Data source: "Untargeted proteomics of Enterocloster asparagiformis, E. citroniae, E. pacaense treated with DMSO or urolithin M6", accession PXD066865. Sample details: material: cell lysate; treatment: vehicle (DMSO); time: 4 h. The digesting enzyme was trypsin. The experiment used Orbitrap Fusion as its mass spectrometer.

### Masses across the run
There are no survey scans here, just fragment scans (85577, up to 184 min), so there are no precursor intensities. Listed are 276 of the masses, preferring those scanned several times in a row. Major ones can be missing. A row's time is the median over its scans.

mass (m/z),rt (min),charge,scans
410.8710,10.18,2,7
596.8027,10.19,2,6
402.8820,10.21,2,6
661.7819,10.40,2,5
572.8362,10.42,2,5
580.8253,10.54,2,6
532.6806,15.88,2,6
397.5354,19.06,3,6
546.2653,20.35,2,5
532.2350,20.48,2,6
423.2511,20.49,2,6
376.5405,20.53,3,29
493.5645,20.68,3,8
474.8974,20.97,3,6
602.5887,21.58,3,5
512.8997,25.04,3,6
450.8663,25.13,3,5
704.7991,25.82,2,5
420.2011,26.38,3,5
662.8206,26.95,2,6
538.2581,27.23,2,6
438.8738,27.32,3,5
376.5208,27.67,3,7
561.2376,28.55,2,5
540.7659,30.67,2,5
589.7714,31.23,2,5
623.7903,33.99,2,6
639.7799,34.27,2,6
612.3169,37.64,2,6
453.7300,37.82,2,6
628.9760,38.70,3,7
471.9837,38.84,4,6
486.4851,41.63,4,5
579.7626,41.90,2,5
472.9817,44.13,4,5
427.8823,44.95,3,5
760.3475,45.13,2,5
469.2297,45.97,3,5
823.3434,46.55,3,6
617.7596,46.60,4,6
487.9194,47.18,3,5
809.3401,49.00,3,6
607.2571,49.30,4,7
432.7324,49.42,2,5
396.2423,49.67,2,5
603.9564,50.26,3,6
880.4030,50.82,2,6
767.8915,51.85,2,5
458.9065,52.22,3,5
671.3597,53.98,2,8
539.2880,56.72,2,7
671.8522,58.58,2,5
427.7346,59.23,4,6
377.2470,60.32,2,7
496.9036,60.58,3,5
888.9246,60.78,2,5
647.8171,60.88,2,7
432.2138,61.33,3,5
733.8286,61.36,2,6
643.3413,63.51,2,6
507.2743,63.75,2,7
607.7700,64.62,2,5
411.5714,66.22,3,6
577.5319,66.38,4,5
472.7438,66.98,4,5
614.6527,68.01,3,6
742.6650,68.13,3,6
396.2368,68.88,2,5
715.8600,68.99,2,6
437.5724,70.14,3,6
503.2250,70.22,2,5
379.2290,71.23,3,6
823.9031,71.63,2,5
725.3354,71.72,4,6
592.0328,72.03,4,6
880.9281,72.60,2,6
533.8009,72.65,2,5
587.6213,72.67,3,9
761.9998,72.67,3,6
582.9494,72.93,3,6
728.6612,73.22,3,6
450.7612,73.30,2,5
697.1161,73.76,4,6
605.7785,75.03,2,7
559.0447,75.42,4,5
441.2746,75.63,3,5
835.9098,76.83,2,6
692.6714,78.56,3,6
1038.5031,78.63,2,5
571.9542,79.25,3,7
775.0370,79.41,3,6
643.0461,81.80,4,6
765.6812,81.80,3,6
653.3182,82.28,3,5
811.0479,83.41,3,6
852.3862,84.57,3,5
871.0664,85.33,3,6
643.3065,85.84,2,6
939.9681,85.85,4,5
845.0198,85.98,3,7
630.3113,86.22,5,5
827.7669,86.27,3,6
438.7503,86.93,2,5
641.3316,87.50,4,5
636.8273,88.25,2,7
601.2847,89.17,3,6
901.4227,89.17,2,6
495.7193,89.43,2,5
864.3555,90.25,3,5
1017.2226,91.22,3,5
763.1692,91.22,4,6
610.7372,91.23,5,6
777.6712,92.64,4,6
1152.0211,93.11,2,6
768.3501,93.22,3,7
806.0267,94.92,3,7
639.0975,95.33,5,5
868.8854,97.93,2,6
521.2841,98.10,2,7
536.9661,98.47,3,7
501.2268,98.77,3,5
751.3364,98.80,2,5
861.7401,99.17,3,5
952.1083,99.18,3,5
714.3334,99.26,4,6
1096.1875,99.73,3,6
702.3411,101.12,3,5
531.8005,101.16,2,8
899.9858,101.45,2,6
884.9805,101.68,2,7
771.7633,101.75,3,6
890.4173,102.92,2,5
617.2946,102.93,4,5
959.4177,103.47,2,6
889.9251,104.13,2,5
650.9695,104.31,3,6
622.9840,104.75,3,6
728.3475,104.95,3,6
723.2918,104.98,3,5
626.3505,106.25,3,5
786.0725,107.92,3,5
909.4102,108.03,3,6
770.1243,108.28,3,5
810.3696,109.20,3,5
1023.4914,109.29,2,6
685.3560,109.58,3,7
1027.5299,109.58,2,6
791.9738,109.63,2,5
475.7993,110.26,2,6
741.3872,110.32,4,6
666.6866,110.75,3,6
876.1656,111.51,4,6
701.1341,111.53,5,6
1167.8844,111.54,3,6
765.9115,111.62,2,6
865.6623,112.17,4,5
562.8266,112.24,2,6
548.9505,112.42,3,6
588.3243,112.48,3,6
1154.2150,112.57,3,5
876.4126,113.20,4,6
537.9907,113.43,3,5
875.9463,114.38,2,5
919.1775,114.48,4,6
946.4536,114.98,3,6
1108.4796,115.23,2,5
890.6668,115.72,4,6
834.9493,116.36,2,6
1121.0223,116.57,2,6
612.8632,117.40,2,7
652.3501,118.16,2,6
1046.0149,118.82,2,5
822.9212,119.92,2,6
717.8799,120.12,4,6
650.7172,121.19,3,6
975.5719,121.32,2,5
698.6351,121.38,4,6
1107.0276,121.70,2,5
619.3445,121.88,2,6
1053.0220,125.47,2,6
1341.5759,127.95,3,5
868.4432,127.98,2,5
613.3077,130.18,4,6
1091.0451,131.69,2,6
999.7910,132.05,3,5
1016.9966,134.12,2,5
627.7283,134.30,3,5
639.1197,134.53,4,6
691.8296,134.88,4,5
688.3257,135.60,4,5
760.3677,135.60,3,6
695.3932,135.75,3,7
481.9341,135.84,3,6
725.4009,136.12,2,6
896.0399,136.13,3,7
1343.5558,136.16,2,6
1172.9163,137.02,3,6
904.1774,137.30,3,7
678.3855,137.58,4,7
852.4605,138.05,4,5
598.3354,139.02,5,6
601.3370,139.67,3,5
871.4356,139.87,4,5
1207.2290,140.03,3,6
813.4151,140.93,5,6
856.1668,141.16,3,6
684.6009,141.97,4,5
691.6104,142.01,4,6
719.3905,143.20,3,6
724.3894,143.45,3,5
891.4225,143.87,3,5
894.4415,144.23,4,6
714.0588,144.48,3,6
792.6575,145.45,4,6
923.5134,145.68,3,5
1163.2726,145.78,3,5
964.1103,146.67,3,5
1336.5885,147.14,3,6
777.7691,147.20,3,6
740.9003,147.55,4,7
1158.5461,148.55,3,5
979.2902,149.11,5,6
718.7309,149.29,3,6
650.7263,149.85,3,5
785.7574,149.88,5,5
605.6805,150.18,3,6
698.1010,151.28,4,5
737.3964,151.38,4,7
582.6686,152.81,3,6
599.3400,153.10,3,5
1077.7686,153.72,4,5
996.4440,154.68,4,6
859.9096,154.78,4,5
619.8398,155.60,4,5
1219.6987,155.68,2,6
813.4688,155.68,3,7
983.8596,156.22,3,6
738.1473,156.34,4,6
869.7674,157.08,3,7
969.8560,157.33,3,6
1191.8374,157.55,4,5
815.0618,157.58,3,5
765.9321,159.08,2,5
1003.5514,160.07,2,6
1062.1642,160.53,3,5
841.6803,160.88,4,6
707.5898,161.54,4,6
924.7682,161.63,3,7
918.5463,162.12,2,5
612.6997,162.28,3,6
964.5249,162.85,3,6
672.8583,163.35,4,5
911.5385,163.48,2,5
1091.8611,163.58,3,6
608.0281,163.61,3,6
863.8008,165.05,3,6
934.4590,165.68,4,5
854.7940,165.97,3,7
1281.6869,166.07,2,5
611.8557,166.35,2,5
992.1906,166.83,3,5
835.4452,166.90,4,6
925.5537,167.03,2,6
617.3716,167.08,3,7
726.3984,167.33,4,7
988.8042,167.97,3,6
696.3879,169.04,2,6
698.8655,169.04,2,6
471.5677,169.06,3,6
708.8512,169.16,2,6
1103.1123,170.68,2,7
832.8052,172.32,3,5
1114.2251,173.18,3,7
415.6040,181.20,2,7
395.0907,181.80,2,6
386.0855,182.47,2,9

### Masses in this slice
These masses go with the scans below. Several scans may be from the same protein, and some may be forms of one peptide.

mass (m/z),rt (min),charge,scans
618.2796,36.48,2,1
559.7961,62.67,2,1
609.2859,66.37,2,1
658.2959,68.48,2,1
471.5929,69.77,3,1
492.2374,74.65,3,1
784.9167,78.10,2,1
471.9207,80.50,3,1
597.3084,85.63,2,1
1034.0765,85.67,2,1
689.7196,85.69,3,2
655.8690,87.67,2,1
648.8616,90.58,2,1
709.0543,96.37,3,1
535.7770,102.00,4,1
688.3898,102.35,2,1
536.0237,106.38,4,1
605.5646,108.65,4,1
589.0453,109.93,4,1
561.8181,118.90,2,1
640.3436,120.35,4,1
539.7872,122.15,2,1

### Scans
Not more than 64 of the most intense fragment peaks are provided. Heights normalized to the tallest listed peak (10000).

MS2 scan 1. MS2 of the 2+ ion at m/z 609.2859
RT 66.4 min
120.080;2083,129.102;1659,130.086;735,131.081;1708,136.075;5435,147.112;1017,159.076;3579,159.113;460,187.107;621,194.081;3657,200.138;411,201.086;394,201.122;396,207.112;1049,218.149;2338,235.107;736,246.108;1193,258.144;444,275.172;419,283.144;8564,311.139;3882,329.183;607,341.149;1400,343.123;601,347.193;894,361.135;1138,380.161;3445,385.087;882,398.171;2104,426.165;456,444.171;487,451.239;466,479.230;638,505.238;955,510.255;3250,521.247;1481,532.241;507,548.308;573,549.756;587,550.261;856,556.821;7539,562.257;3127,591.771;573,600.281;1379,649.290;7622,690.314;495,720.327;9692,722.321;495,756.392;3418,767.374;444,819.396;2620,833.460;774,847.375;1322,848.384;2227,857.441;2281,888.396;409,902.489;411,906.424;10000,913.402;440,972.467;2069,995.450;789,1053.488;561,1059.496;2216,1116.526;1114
Interpreted peaks: 147.112 = y1+ +K, 218.149 = y2+ +A, 347.193 = y3+ +E, 510.255 = y4+ +Y, 756.392 = y6+ +FV, 857.441 = y7+ +T, 972.467 = y8+ +D, 1059.496 = y9+ +S, 1116.526 = y10+ +G, 159.076 = b2+ +TG, 246.108 = b3+ +S, 361.135 = b4+ +D, 129.102 = y1-H2O+, 130.086 = y1-NH3+, 200.138 = y2-H2O+, 201.122 = y2-NH3+, 329.183 = y3-H2O+, 521.247 = y9-H2O++, 549.756 = y10-H2O++, 343.123 = b4-H2O+, 444.171 = b5-H2O+, 690.314 = b7-H2O+, 131.081 = a2+, 600.281 = p-H2O++, 120.080 = imm F, 136.075 = imm Y
Best hit: TGSDTFVYEAK
Conf.: secure, 99%

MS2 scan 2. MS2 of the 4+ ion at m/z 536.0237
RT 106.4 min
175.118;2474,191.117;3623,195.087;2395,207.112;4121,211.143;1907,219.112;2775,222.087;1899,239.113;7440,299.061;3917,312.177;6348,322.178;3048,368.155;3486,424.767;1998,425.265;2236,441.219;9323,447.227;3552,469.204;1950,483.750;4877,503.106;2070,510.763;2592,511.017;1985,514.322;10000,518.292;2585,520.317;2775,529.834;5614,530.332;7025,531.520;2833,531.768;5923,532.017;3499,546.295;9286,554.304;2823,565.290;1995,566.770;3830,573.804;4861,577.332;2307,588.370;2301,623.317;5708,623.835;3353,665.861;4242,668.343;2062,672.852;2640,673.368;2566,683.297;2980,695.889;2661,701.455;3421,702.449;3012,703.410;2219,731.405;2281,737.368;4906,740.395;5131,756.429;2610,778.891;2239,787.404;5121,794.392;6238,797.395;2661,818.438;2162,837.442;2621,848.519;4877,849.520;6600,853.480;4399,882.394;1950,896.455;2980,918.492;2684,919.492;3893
Interpreted peaks: 175.118 = y1+ +R, 312.177 = y2+ +H, 441.219 = y3+ +E, 554.304 = y4+ +L, 668.343 = y5+ +N, 797.395 = y6+ +E, 896.455 = y7+ +V, 573.804 = y9++ +HI, 665.861 = y11++ +AL, 787.404 = y13++ +DQ, 510.763 = y17++++, 239.113 = b2+ +TH, 368.155 = b3+ +E, 469.204 = b4+ +T, 683.297 = b6+ +VD, 882.394 = b8+ +QA, 566.770 = b10++ +LH, 623.317 = b11++ +I, 672.852 = b12++ +V, 737.368 = b13++ +E, 794.392 = b14++ +N, 565.290 = y9-NH3++, 778.891 = y13-NH3++, 531.520 = p-H2O++++, 531.768 = p-NH3++++, 511.017 = y17++++ M+1, 532.017 = p-NH3++++ M+1
Best hit: THETVDQALHIVENLEHR
Conf.: secure, 99%

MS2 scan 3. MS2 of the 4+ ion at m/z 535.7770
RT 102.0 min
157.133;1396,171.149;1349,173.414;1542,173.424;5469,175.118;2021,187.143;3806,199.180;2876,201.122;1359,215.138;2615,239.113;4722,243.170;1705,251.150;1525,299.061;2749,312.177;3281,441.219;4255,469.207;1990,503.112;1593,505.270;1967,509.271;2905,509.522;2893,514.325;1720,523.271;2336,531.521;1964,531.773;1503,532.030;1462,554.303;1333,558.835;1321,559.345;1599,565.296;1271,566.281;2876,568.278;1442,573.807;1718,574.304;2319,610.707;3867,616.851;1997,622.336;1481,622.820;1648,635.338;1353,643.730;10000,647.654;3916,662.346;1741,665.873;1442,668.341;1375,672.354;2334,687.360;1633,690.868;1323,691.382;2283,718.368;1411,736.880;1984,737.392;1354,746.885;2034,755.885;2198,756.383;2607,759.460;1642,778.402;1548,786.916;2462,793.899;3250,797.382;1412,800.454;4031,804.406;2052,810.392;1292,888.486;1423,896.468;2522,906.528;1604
Interpreted peaks: 175.118 = y1+ +R, 312.177 = y2+ +H, 441.219 = y3+ +E, 554.303 = y4+ +L, 668.341 = y5+ +N, 797.382 = y6+ +E, 896.468 = y7+ +V, 505.270 = y8++ +I, 573.807 = y9++ +H, 665.873 = y11++ +AL, 786.916 = y13++ +NQ, 239.113 = b2+ +TH, 469.207 = b4+ +ET, 568.278 = b5+ +V, 566.281 = b10++, 622.820 = b11++ +I, 672.354 = b12++ +V, 736.880 = b13++ +E, 793.899 = b14++ +N, 565.296 = y9-NH3++, 778.402 = y13-NH3++, 531.521 = p-NH3++++, 531.773 = p-NH3++++ M+1, 574.304 = y9++ M+1
Best hit: THETVNQALHIVENLEHR
Conf.: secure, 99%

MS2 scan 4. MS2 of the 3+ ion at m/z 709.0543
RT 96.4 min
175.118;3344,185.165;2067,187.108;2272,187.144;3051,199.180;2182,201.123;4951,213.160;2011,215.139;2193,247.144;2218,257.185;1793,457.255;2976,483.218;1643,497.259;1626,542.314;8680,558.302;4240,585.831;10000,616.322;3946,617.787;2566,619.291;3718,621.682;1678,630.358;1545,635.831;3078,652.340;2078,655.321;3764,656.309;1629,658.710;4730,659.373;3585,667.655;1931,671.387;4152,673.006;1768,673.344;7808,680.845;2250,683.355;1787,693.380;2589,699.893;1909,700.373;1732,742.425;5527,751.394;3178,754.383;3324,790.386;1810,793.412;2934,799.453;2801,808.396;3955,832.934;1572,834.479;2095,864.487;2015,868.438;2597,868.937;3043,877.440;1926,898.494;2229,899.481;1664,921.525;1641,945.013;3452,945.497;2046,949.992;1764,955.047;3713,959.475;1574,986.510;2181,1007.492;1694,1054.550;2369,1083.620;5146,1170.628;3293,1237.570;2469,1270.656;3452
Interpreted peaks: 175.118 = y1+ +R, 457.255 = y4+ +PGQ, 558.302 = y5+ +T, 671.387 = y6+ +I, 742.425 = y7+ +A, 949.992 = y18++, 799.453 = b7+, 1270.656 = b12+, 635.831 = b12++, 683.355 = b13-H2O++, 199.180 = a2+
Best hit: ILSGK[Carboxymethyl]LEPTSGEIAITPGQR
Conf.: outside chance, 35%
Alternatives: another sequence or form (favoured, 65%)

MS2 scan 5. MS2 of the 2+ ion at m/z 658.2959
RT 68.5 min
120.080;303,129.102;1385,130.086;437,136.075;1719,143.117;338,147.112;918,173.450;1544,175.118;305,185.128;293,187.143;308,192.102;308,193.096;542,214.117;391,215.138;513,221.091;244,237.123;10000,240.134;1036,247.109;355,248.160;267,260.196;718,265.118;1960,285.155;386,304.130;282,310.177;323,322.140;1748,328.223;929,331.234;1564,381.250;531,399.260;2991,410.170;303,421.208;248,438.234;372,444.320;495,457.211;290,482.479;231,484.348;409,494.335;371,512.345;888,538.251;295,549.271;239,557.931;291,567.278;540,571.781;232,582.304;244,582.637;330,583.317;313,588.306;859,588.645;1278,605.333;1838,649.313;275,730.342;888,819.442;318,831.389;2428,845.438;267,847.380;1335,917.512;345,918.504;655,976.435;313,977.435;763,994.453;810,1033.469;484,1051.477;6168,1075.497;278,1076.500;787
Interpreted peaks: 147.112 = y1+ +K, 310.177 = y2+ +Y, 438.234 = y3+ +Q, 567.278 = y4+ +E, 730.342 = y5+ +Y, 831.389 = y6+ +T, 994.453 = y7+ +Y, 1051.477 = y8+ +G, 265.118 = b2+ +TY, 322.140 = b3+ +G, 129.102 = y1-H2O+, 130.086 = y1-NH3+, 421.208 = y3-NH3+, 549.271 = y4-H2O+, 976.435 = y7-H2O+, 977.435 = y7-NH3+, 1033.469 = y8-H2O+, 247.109 = b2-H2O+, 304.130 = b3-H2O+, 237.123 = a2+, 193.096 = int. YG-CO, 221.091 = int. YG, 136.075 = imm Y
Best hit: TYGYTYEQYK
Conf.: secure, 99%

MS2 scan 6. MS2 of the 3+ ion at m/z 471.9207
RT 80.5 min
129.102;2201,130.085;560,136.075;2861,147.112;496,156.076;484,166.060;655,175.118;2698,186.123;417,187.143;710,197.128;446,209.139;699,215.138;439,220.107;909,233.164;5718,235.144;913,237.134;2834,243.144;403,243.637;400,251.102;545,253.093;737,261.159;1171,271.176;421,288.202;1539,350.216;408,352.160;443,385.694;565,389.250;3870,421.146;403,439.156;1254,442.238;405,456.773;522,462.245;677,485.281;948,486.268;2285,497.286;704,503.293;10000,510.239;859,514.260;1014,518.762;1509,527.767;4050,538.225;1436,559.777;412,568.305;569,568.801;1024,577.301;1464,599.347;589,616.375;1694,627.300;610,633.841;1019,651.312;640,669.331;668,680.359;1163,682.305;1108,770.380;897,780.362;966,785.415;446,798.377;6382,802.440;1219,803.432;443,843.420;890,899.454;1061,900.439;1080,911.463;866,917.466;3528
Interpreted peaks: 175.118 = y1+ +R, 288.202 = y2+ +I, 389.250 = y3+ +T, 503.293 = y4+ +N, 616.375 = y5+ +I, 802.440 = y7+ +GE, 917.466 = y8+ +N[Deamidated], 527.767 = y9++ +H, 577.301 = y10++ +V, 633.841 = y11++ +I, 261.159 = b2+ +FI, 497.286 = b4+ +VH, 669.331 = b6+ +N[Deamidated]G, 798.377 = b7+ +E, 911.463 = b8+ +I, 271.176 = y2-NH3+, 186.123 = y3-H2O++, 485.281 = y4-H2O+, 486.268 = y4-NH3+, 243.144 = y4-H2O++, 243.637 = y4-NH3++, 599.347 = y5-NH3+, 785.415 = y7-NH3+, 899.454 = y8-H2O+, 900.439 = y8-NH3+, 518.762 = y9-H2O++, 780.362 = b7-H2O+, 233.164 = a2+, 770.380 = a7+, 187.143 = int. TI-CO, 197.128 = int. TI-H2O, 209.139 = int. VH-CO, 215.138 = int. TI, 237.134 = int. VH, 253.093 = int. HN[Deamidated], 350.216 = int. IVH, 352.160 = int. VHN[Deamidated], 439.156 = int. HN[Deamidated]GE
Best hit: FIVHN[Deamidated]GEINTIR
Conf.: secure, 99%

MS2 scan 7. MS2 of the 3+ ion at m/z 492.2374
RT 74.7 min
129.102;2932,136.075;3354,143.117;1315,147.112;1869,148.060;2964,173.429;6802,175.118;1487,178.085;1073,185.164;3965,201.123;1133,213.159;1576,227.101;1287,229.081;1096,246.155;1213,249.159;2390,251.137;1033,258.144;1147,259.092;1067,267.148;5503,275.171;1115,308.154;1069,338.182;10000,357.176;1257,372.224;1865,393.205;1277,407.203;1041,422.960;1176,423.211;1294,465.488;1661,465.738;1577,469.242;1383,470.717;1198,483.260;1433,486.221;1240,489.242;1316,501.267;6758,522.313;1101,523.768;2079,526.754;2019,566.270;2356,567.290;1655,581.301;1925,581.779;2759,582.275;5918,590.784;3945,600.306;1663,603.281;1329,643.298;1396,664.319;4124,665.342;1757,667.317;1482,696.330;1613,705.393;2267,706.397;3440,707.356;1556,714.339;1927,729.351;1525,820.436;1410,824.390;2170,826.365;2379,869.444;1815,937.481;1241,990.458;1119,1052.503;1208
Interpreted peaks: 175.118 = y1+ +R, 338.182 = y2+ +Y, 581.301 = y4+ +KD, 696.330 = y5+ +D, 824.390 = y6+ +Q, 937.481 = y7+ +L, 469.242 = y7++, 1052.503 = y8+ +D, 526.754 = y8++, 590.784 = y9++ +Q, 664.319 = y10++ +F, 581.779 = y9-H2O++, 582.275 = y9-NH3++, 267.148 = a2+, 357.176 = int. QDL, 136.075 = imm Y
Best hit: FFQDLQDKDYR
Conf.: secure, 99%

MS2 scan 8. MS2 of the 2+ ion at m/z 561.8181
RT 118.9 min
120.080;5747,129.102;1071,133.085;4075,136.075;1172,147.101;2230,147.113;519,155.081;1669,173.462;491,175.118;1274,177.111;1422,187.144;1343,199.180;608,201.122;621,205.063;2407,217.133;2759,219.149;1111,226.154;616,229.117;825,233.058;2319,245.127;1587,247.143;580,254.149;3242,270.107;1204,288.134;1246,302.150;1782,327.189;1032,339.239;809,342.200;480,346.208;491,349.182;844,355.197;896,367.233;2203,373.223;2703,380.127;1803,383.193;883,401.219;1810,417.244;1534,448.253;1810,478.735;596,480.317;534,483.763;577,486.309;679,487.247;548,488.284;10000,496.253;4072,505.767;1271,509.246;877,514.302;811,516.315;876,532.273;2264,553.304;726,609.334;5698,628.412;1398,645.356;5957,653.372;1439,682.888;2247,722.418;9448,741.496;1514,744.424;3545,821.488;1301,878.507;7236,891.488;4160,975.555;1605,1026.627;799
Interpreted peaks: 175.118 = y1+ +R, 349.182 = y3+ +SS, 496.253 = y4+ +F, 609.334 = y5+ +I, 722.418 = y6+ +L, 821.488 = y7+ +V, 878.507 = y8+ +G, 975.555 = y9+ +P, 488.284 = y9++, 245.127 = b2+ +FP, 302.150 = b3+ +G, 401.219 = b4+ +V, 514.302 = b5+ +L, 217.133 = a2+, 373.223 = a4+, 486.309 = a5+, 553.304 = p-NH3++, 155.081 = int. PG, 254.149 = int. PGV, 367.233 = int. PGVL, 480.317 = int. PGVLI, 120.080 = imm F
Best hit: FPGVLIFSSR
Conf.: secure, 99%

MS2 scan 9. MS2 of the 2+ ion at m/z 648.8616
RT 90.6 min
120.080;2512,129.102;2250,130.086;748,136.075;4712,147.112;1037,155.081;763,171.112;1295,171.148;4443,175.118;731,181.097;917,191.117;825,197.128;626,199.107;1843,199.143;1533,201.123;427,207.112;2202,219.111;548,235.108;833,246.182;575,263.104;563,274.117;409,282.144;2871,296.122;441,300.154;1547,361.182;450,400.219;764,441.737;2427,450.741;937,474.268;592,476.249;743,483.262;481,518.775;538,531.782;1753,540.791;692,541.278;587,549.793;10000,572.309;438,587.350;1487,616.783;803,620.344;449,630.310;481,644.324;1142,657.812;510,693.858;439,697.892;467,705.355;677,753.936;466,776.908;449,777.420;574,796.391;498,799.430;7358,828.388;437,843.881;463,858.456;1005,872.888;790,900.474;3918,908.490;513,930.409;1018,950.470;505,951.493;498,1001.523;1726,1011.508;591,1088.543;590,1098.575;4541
Interpreted peaks: 175.118 = y1+ +R, 361.182 = y3+ +GE, 474.268 = y4+ +L, 587.350 = y5+ +I, 799.430 = y7+ +PD, 400.219 = y7++, 900.474 = y8+ +T, 450.741 = y8++, 1001.523 = y9+ +T, 1098.575 = y10+ +P, 549.793 = y10++, 199.143 = b2+ +VV, 441.737 = y8-H2O++, 540.791 = y10-H2O++, 541.278 = y10-NH3++, 171.148 = a2+, 171.112 = int. LG, 181.097 = int. PT-H2O, 197.128 = int. VP, 199.107 = int. PT, 282.144 = int. PTT-H2O, 300.154 = int. PTT
Best hit: VVPTTPDILGER
Conf.: secure, 99%

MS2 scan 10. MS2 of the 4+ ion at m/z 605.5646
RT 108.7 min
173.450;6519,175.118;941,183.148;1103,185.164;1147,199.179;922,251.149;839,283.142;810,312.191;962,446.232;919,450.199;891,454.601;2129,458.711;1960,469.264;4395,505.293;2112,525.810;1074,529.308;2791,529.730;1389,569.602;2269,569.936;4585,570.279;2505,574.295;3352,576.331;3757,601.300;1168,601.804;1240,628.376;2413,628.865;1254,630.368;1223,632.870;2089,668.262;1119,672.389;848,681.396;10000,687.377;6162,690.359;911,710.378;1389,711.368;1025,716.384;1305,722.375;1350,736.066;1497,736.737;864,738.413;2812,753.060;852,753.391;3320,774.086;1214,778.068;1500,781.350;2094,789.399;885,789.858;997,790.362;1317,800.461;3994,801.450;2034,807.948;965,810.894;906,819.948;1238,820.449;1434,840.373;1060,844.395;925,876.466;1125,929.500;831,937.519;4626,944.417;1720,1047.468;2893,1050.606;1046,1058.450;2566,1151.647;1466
Interpreted peaks: 175.118 = y1+ +R, 446.232 = y4+ +EAA, 574.295 = y5+ +Q, 687.377 = y6+ +L, 800.461 = y7+ +L, 937.519 = y8+ +H, 469.264 = y8++, 1050.606 = y9+ +I, 525.810 = y9++, 1151.647 = y10+ +T, 576.331 = y10++, 632.870 = y11++ +L, 681.396 = y12++ +P, 454.601 = y12+++, 738.413 = y13++ +N, 819.948 = y14++ +Y, 716.384 = y18+++, 778.068 = y20+++ +GQ, 668.262 = b6+, 781.350 = b7+ +L, 944.417 = b8+ +Y, 1058.450 = b9+ +N, 529.730 = b9++, 672.389 = y12-H2O++, 601.300 = p-NH3++++, 251.149 = int. HL, 312.191 = int. PLT, 820.449 = y14++ M+1
Best hit: SGQEEHLYNPLTIHLLQEAAR
Conf.: secure, 99%

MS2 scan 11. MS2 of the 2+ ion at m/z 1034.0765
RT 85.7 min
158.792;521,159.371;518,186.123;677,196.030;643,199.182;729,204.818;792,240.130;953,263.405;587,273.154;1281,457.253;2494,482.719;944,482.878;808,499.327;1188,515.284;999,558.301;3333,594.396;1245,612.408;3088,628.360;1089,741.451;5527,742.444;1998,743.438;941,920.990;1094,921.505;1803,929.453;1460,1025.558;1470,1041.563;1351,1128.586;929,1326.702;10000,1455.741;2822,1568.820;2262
Interpreted peaks: 457.253 = y4+, 558.301 = y5+ +T, 1041.563 = y10+, 1128.586 = y11+ +S, 1326.702 = y13+ +PT, 1455.741 = y14+ +E, 1568.820 = y15+ +L, 920.990 = y18++ +SGK, 499.327 = b5+, 612.408 = b6+ +L, 741.451 = b7+ +E, 594.396 = b6-H2O+, 199.182 = a2+, 1025.558 = p-NH3++, 186.123 = int. GK, 273.154 = int. SGK
Best hit: ILSGKLEPTSGEIAITPGQR
Conf.: probable, 90%

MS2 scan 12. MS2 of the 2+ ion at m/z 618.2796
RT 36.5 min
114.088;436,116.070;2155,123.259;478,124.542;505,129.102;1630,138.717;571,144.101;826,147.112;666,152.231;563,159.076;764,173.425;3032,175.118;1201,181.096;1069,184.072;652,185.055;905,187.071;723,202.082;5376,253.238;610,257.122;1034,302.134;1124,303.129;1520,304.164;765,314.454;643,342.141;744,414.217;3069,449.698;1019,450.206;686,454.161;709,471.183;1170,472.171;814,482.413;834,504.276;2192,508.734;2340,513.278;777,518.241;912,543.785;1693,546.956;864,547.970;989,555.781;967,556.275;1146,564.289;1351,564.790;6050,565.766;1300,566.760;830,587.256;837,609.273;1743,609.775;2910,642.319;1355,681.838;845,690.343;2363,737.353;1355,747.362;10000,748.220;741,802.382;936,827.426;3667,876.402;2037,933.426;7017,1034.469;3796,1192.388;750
Interpreted peaks: 175.118 = y1+ +R, 304.164 = y2+ +E, 504.276 = y4+ +SL, 690.343 = y6+ +GE, 747.362 = y7+ +G, 876.402 = y8+ +E, 933.426 = y9+ +G, 1034.469 = y10+ +T, 202.082 = b2+ +SN, 303.129 = b3+ +T, 508.734 = y10-H2O++, 184.072 = b2-H2O+, 185.055 = b2-NH3+, 342.141 = b4-H2O+, 471.183 = b5-H2O+, 472.171 = b5-NH3+, 609.273 = p-H2O++, 159.076 = int. TG, 187.071 = int. GE
Best hit: SNTGEGGESLER
Conf.: secure, 99%

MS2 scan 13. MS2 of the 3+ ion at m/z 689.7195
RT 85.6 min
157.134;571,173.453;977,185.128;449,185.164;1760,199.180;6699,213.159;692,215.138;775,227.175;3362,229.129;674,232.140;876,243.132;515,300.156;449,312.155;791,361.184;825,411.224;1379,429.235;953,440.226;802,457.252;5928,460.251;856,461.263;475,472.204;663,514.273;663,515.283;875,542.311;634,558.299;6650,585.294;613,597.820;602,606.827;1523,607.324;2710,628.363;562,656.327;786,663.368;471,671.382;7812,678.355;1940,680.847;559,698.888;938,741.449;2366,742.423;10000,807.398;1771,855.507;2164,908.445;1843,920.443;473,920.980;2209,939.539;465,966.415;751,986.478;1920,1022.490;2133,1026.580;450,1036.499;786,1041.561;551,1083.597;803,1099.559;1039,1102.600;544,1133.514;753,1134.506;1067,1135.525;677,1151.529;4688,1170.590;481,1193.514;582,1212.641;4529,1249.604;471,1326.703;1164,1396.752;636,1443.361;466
The same neutral mass as scan 11, in a different charge state and at about the same time. The peaks in common include scan 11's b7+, y4+, y5+, y10+, y13+ and y18++.
Interpreted peaks: 457.252 = y4+, 229.129 = y4++, 558.299 = y5+ +T, 671.382 = y6+ +I, 742.423 = y7+ +A, 855.507 = y8+ +I, 1041.561 = y10+ +GE, 1326.703 = y13+ +PTS, 920.980 = y18++, 227.175 = b2+ +IL, 741.449 = b7+, 939.539 = b9+ +PT, 1026.580 = b10+ +S, 1083.597 = b11+ +G, 542.311 = b11++, 1212.641 = b12+ +E, 606.827 = b12++, 663.368 = b13++ +I, 1396.752 = b14+ +A, 698.888 = b14++, 440.226 = y4-NH3+, 597.820 = b12-H2O++, 199.180 = a2+, 157.134 = int. IA-CO, 185.128 = int. IA, 215.138 = int. IT, 243.132 = int. LE, 300.156 = int. GEI, 472.204 = int. PTSGE
Best hit: ILSGKLEPTSGEIAITPGQR
Conf.: secure, 99%

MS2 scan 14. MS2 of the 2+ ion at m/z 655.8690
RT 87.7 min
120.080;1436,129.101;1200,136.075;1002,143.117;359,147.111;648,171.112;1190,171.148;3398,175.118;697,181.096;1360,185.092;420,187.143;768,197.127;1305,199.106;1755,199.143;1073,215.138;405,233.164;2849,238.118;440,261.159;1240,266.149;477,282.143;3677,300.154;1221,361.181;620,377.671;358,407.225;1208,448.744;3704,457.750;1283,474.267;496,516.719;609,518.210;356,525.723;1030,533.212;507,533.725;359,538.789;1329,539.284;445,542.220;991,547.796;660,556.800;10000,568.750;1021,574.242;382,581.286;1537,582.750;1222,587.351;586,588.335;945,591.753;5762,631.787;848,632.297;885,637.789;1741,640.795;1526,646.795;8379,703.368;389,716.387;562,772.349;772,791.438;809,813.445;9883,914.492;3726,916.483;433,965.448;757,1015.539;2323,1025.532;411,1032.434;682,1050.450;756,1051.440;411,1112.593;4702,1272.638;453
Interpreted peaks: 175.118 = y1+ +R, 361.181 = y3+ +GE, 474.267 = y4+ +L, 587.351 = y5+ +I, 716.387 = y6+ +E, 813.445 = y7+ +P, 407.225 = y7++, 914.492 = y8+ +T, 457.750 = y8++, 1015.539 = y9+ +T, 1112.593 = y10+ +P, 556.800 = y10++, 199.143 = b2+ +VV, 448.744 = y8-H2O++, 547.796 = y10-H2O++, 171.148 = a2+, 143.117 = int. LG-CO, 171.112 = int. LG, 181.096 = int. PT-H2O, 197.127 = int. VP, 199.106 = int. PT, 282.143 = int. PTT-H2O, 300.154 = int. PTT
Best hit: VVPTTPEILGER
Conf.: secure, 99%

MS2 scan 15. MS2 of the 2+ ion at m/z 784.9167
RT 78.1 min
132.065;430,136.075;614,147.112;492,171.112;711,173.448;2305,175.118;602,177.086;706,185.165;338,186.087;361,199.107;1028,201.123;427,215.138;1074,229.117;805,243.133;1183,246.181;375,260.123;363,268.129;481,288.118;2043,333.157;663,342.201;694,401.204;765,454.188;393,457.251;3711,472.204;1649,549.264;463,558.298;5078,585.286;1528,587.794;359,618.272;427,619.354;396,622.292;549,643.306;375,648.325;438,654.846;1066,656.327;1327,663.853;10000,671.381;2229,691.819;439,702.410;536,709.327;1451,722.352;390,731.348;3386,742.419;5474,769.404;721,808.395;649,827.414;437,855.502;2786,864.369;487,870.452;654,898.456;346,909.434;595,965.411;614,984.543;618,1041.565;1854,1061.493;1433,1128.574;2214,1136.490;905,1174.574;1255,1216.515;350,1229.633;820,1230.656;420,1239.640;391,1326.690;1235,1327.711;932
Compared with scan 13, the neutral mass is about 498.32 Da lighter. Recurring here: that scan's y4+, y5+, y6+, y7+, y8+, y10+ and y13+. Shifted by that mass: scan 13's b7+ to 243.133 (b2+ here), b11+ to 585.286 (b6+ here).
Interpreted peaks: 175.118 = y1+ +R, 457.251 = y4+ +PGQ, 558.298 = y5+ +T, 671.381 = y6+ +I, 742.419 = y7+ +A, 855.502 = y8+ +I, 984.543 = y9+ +E, 1041.565 = y10+ +G, 1229.633 = y12+ +TS, 1326.690 = y13+ +P, 663.853 = y13++, 243.133 = b2+ +LE, 585.286 = b6+, 827.414 = b8+ +EI, 898.456 = b9+ +A, 654.846 = y13-H2O++, 215.138 = a2+, 870.452 = a9+, 171.112 = int. PT-CO, 186.087 = int. GQ, 199.107 = int. PT, 472.204 = int. PTSGE
Best hit: LEPTSGEIAITPGQR
Conf.: secure, 99%
Looks chimeric with: VELVYTAEDGTESR, 2+, precursor 784.88. Ions: 229.117 = b2+, 342.201 = b3+, 549.264 = y5+, 864.369 = y8+, 965.411 = y9+

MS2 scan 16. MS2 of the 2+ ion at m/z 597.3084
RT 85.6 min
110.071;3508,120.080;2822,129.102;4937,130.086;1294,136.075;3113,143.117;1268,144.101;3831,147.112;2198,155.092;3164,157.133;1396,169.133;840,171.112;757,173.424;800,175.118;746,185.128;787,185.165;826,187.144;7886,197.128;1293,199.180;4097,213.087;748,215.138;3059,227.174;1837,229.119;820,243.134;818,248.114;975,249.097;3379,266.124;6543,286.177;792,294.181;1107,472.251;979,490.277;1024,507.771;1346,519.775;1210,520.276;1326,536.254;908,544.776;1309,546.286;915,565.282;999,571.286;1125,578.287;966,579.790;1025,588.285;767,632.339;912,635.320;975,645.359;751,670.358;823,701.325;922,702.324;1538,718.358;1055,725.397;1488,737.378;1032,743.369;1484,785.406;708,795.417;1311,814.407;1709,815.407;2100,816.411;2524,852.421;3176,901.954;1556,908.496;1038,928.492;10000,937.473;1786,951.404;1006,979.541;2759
Interpreted peaks: 147.112 = y1+ +K, 294.181 = y2+ +F, 571.286 = y4+ +NY, 718.358 = y5+ +F, 928.492 = y7+ +PL, 266.124 = b2+ +HQ, 737.378 = b6+, 129.102 = y1-H2O+, 130.086 = y1-NH3+, 701.325 = y5-NH3+, 814.407 = y6-NH3+, 248.114 = b2-H2O+, 249.097 = b2-NH3+, 472.251 = int. PLFN, 635.320 = int. PLFNY, 110.071 = imm H, 120.080 = imm F, 136.075 = imm Y
Best hit: HQPLFNYFK
Conf.: secure, 99%

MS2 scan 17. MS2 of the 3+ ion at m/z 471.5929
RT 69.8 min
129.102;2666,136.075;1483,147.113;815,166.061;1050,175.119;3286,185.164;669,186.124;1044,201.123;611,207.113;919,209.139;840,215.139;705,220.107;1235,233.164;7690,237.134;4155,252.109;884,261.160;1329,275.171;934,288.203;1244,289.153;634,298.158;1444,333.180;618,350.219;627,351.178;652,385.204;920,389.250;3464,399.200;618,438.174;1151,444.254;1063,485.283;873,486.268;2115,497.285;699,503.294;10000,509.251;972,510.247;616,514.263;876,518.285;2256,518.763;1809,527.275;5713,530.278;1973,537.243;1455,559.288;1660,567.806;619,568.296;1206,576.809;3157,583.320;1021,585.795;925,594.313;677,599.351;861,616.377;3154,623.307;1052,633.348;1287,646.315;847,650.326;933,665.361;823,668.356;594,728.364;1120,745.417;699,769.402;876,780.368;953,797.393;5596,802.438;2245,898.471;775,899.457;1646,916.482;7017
Compared with scan 6, the neutral mass is about 0.98 Da lighter. The peaks in common include that scan's b2+, b4+, y1+, y2+, y3+, y4+, y5+ and y7+. Moved by the same mass, divided by the ion's charge: scan 6's b6+ to 668.356, b7+ to 797.393, y8+ to 916.482, y9++ to 527.275, y10++ to 576.809.
Interpreted peaks: 175.119 = y1+ +R, 288.203 = y2+ +I, 389.250 = y3+ +T, 503.294 = y4+ +N, 616.377 = y5+ +I, 745.417 = y6+ +E, 802.438 = y7+ +G, 916.482 = y8+ +N, 527.275 = y9++ +H, 576.809 = y10++ +V, 633.348 = y11++ +I, 261.160 = b2+ +FI, 497.285 = b4+ +VH, 668.356 = b6+ +NG, 797.393 = b7+ +E, 399.200 = b7++, 186.124 = y3-H2O++, 485.283 = y4-H2O+, 486.268 = y4-NH3+, 599.351 = y5-NH3+, 898.471 = y8-H2O+, 899.457 = y8-NH3+, 518.763 = y9-NH3++, 567.806 = y10-H2O++, 568.296 = y10-NH3++, 780.368 = b7-NH3+, 233.164 = a2+, 769.402 = a7+, 209.139 = int. VH-CO, 215.139 = int. TI, 237.134 = int. VH, 252.109 = int. HN, 350.219 = int. IVH, 351.178 = int. VHN, 438.174 = int. HNGE
Best hit: FIVHNGEINTIR
Conf.: secure, 99%

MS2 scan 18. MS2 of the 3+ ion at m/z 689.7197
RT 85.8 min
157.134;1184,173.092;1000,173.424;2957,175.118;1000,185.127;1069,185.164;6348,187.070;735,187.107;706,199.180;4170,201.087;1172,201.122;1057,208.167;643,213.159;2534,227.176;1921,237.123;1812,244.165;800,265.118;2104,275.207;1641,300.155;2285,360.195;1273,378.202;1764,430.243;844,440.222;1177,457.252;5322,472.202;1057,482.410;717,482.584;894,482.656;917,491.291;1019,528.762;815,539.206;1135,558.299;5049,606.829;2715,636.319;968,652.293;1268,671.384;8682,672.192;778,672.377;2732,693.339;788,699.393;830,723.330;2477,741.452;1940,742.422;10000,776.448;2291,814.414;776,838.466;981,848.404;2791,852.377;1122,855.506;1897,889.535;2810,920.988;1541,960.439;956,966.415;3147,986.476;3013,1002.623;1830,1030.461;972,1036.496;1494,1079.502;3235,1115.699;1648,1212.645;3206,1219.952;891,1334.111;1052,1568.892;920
Same precursor as scan 13 and at about the same time. The peaks in common include that scan's b12+, b12++, y4+, y5+, y6+, y7+, y8+ and y18++.
Interpreted peaks: 175.118 = y1+ +R, 360.195 = y3+ +GQ, 457.252 = y4+ +P, 558.299 = y5+ +T, 671.384 = y6+ +I, 742.422 = y7+ +A, 855.506 = y8+ +I, 920.988 = y18++, 227.176 = b2+ +IL, 741.452 = b7+, 1212.645 = b12+, 606.829 = b12++, 440.222 = y4-NH3+, 199.180 = a2+, 157.134 = int. IA-CO, 185.127 = int. IA, 187.070 = int. GE, 201.122 = int. LS, 300.155 = int. GEI, 472.202 = int. PTSGE
Best hit: ILSGKLEPTSGEIAITPGQR
Conf.: probable, 90%

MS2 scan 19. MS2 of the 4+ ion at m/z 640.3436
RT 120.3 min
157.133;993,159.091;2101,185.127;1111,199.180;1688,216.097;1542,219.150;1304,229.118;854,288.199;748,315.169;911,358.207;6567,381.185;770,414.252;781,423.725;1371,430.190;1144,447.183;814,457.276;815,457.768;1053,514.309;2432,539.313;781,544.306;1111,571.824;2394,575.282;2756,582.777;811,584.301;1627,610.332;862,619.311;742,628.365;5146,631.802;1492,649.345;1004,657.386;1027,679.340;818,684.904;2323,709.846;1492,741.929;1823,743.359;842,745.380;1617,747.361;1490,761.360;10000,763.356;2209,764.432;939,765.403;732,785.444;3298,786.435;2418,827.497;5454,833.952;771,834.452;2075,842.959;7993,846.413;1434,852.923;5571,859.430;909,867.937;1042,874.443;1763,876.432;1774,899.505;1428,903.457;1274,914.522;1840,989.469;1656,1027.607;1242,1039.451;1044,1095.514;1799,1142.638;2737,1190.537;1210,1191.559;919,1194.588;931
Interpreted peaks: 358.207 = y3+ +PNK, 457.276 = y4+ +V, 544.306 = y5+ +S, 657.386 = y6+ +L, 786.435 = y7+ +E, 914.522 = y8+ +K, 457.768 = y8++, 1027.607 = y9+ +I, 514.309 = y9++, 1142.638 = y10+ +D, 571.824 = y10++, 628.365 = y11++ +I, 684.904 = y12++ +L, 741.929 = y13++ +N, 785.444 = y14++ +S, 842.959 = y15++ +D, 899.505 = y16++ +L, 575.282 = b5+, 761.360 = b6+ +W, 381.185 = b6++, 874.443 = b7+ +L, 989.469 = b8+ +D, 1190.537 = b10+ +SN, 833.952 = y15-H2O++, 834.452 = y15-NH3++, 229.118 = int. LD, 430.190 = int. LDSN, 447.183 = int. PYGE, 159.091 = imm W
Best hit: KPYGEWLDSNLIDIKELSVPNK
Conf.: secure, 99%

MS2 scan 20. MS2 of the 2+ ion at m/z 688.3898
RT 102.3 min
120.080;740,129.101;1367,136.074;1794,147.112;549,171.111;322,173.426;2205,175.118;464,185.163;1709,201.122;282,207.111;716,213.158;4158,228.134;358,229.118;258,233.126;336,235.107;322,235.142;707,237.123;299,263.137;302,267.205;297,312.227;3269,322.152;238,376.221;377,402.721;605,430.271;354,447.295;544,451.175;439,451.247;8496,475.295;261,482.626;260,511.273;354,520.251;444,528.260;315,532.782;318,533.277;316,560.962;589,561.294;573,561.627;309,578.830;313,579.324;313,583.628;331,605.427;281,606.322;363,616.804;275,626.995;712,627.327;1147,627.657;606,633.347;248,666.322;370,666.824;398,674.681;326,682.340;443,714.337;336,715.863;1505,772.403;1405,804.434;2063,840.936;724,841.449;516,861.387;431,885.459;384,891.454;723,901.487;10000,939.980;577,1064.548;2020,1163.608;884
Interpreted peaks: 175.118 = y1+ +R, 804.434 = y7+, 402.721 = y7++, 901.487 = y8+ +P, 451.247 = y8++, 1064.548 = y9+ +Y, 532.782 = y9++, 1163.608 = y10+ +V, 213.158 = b2+ +LV, 312.227 = b3+ +V, 475.295 = b4+ +Y, 185.163 = a2+, 447.295 = a4+, 228.134 = int. VQ, 235.142 = int. VY-CO, 263.137 = int. VY, 120.080 = imm F, 136.074 = imm Y
Best hit: LVVYPPTGVQFR
Conf.: probable, 90%

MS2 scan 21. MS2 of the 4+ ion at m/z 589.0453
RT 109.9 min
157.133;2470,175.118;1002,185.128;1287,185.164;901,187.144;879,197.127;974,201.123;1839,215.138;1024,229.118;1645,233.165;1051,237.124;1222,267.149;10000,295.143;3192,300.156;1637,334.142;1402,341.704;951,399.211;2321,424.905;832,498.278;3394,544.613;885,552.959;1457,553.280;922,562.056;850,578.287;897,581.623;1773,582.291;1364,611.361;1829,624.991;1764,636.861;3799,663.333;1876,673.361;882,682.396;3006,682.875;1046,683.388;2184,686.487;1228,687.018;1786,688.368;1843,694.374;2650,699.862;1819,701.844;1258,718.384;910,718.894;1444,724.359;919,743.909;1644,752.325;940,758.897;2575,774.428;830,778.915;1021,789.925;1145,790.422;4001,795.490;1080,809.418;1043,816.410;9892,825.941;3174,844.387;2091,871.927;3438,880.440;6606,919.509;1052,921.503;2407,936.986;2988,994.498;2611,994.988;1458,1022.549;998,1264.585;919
Interpreted peaks: 175.118 = y1+ +R, 399.211 = y3+ +HS, 498.278 = y4+ +V, 611.361 = y5+ +I, 682.396 = y6+ +A, 341.704 = y6++, 795.490 = y7+ +I, 636.861 = y11++, 424.905 = y11+++, 694.374 = y12++ +D, 758.897 = y13++ +E, 816.410 = y14++ +D, 544.613 = y14+++, 880.440 = y15++ +Q, 936.986 = y16++ +L, 624.991 = y16+++, 994.498 = y17++ +D, 663.333 = y17+++, 687.018 = y18+++ +A, 295.143 = b2+ +FF, 871.927 = y15-NH3++, 267.149 = a2+, 157.133 = int. AI-CO, 185.128 = int. AI, 201.123 = int. DL-CO, 229.118 = int. DL, 300.156 = int. ADL, 334.142 = int. FAD
Best hit: FFADLQDEDYRSAIAIVHSR
Conf.: secure, 99%

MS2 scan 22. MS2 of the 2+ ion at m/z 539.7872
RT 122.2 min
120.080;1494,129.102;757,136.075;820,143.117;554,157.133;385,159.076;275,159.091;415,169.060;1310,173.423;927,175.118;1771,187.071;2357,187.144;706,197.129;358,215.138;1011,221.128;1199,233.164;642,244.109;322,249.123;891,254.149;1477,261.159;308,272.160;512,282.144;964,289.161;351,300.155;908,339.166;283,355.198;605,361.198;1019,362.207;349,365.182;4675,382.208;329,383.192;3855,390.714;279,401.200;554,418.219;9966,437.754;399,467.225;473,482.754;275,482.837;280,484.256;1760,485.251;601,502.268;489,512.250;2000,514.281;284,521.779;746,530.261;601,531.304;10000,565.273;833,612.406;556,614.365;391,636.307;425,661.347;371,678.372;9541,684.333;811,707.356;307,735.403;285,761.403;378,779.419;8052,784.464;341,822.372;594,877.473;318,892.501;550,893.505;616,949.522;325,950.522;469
Interpreted peaks: 175.118 = y1+ +R, 361.198 = y2+ +W, 418.219 = y3+ +G, 531.304 = y4+ +L, 678.372 = y5+ +F, 779.419 = y6+ +T, 892.501 = y7+ +L, 949.522 = y8+ +G, 187.071 = b2+ +EG, 300.155 = b3+ +L, 401.200 = b4+ +T, 514.281 = y4-NH3+, 761.403 = y6-H2O+, 437.754 = y7-H2O++, 169.060 = b2-H2O+, 282.144 = b3-H2O+, 383.192 = b4-H2O+, 530.261 = b5-H2O+, 159.076 = a2+, 272.160 = a3+, 187.144 = int. LT-CO, 197.129 = int. LT-H2O, 215.138 = int. LT, 221.128 = int. TF-CO, 233.164 = int. FL-CO, 244.109 = int. GW, 249.123 = int. TF, 261.159 = int. FL, 362.207 = int. LTF, 120.080 = imm F, 159.091 = imm W, 893.505 = y7+ M+1
Best hit: EGLTFLGWR
Conf.: secure, 99%

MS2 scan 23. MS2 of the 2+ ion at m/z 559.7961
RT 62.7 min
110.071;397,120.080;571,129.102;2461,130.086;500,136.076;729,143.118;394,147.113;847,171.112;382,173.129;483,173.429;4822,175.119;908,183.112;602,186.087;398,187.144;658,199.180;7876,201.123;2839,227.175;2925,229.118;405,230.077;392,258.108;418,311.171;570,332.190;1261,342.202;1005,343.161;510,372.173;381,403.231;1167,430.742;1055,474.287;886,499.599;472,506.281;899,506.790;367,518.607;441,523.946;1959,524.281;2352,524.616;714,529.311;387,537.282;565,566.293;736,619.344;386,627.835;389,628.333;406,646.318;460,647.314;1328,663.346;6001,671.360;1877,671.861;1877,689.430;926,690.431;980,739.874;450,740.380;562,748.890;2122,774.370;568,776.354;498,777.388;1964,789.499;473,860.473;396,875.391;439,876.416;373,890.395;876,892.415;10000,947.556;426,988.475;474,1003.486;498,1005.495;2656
Interpreted peaks: 147.113 = y1+ +K, 332.190 = y3+ +GQ, 403.231 = y4+ +A, 566.293 = y5+ +Y, 663.346 = y6+ +P, 777.388 = y7+ +N, 892.415 = y8+ +D, 1005.495 = y9+ +L, 227.175 = b2+ +IL, 342.202 = b3+ +D, 129.102 = y1-H2O+, 130.086 = y1-NH3+, 646.318 = y6-NH3+, 875.391 = y8-NH3+, 988.475 = y9-NH3+, 199.180 = a2+, 186.087 = int. GQ, 201.123 = int. LD-CO, 229.118 = int. LD, 230.077 = int. DN, 343.161 = int. LDN, 136.076 = imm Y
Best hit: ILDNPYAGQK
Conf.: secure, 99%

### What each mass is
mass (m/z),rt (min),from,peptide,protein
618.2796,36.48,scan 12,SNTGEGGESLER,a variant or close relative of gltB
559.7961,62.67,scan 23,ILDNPYAGQK,a variant or close relative of gltB
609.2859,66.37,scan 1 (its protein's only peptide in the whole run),TGSDTFVYEAK,Peptidase dimerization domain protein (C0CTW8) (rests on one peptide)
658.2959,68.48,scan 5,TYGYTYEQYK,gltB
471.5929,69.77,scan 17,FIVHNGEINTIR,gltB
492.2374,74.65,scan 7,FFQDLQDKDYR,gltB
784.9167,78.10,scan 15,LEPTSGEIAITPGQR,"ABC transporter, ATP-binding protein (C0DB30)"
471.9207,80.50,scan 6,FIVHN[Deamidated]GEINTIR,gltB
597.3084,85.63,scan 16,HQPLFNYFK,gltB
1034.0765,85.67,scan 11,ILSGKLEPTSGEIAITPGQR,"ABC transporter, ATP-binding protein (C0DB30)"
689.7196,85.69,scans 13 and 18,ILSGKLEPTSGEIAITPGQR,"ABC transporter, ATP-binding protein (C0DB30)"
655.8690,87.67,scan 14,VVPTTPEILGER,gltB
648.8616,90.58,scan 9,VVPTTPDILGER,a variant or close relative of gltB
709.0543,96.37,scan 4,ILSGK[Carboxymethyl]LEPTSGEIAITPGQR (only a guess),"ABC transporter, ATP-binding protein (C0DB30), if the peptide is right"
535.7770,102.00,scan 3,THETVNQALHIVENLEHR,a variant or close relative of gltB
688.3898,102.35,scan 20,LVVYPPTGVQFR,a variant or close relative of gltB
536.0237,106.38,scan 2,THETVDQALHIVENLEHR,gltB
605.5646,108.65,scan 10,SGQEEHLYNPLTIHLLQEAAR,a variant or close relative of gltB
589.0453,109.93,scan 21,FFADLQDEDYRSAIAIVHSR,a variant or close relative of gltB
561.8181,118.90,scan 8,FPGVLIFSSR,"ABC transporter, ATP-binding protein (C0DB30)"
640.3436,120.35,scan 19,KPYGEWLDSNLIDIKELSVPNK,gltB
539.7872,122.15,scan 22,EGLTFLGWR,gltB

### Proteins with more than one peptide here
- Scans 2, 3, 5, 6, 7, 9, 10, 12, 14, 16, 17, 19, 20, 21, 22 and 23: 15 peptides of Glutamate synthase (Ferredoxin) (gltB, A0A3E2VDB1, Enterocloster citroniae) or of its close relatives.
- Scans 8, 11, 13, 15 and 18: 3 peptides of ABC transporter, ATP-binding protein (CLOSTASPAR_06485, C0DB30, [Clostridium] asparagiforme). These scans cover residues 77-96 and 514-523 of its 576 residues. Scan 4 may belong here too.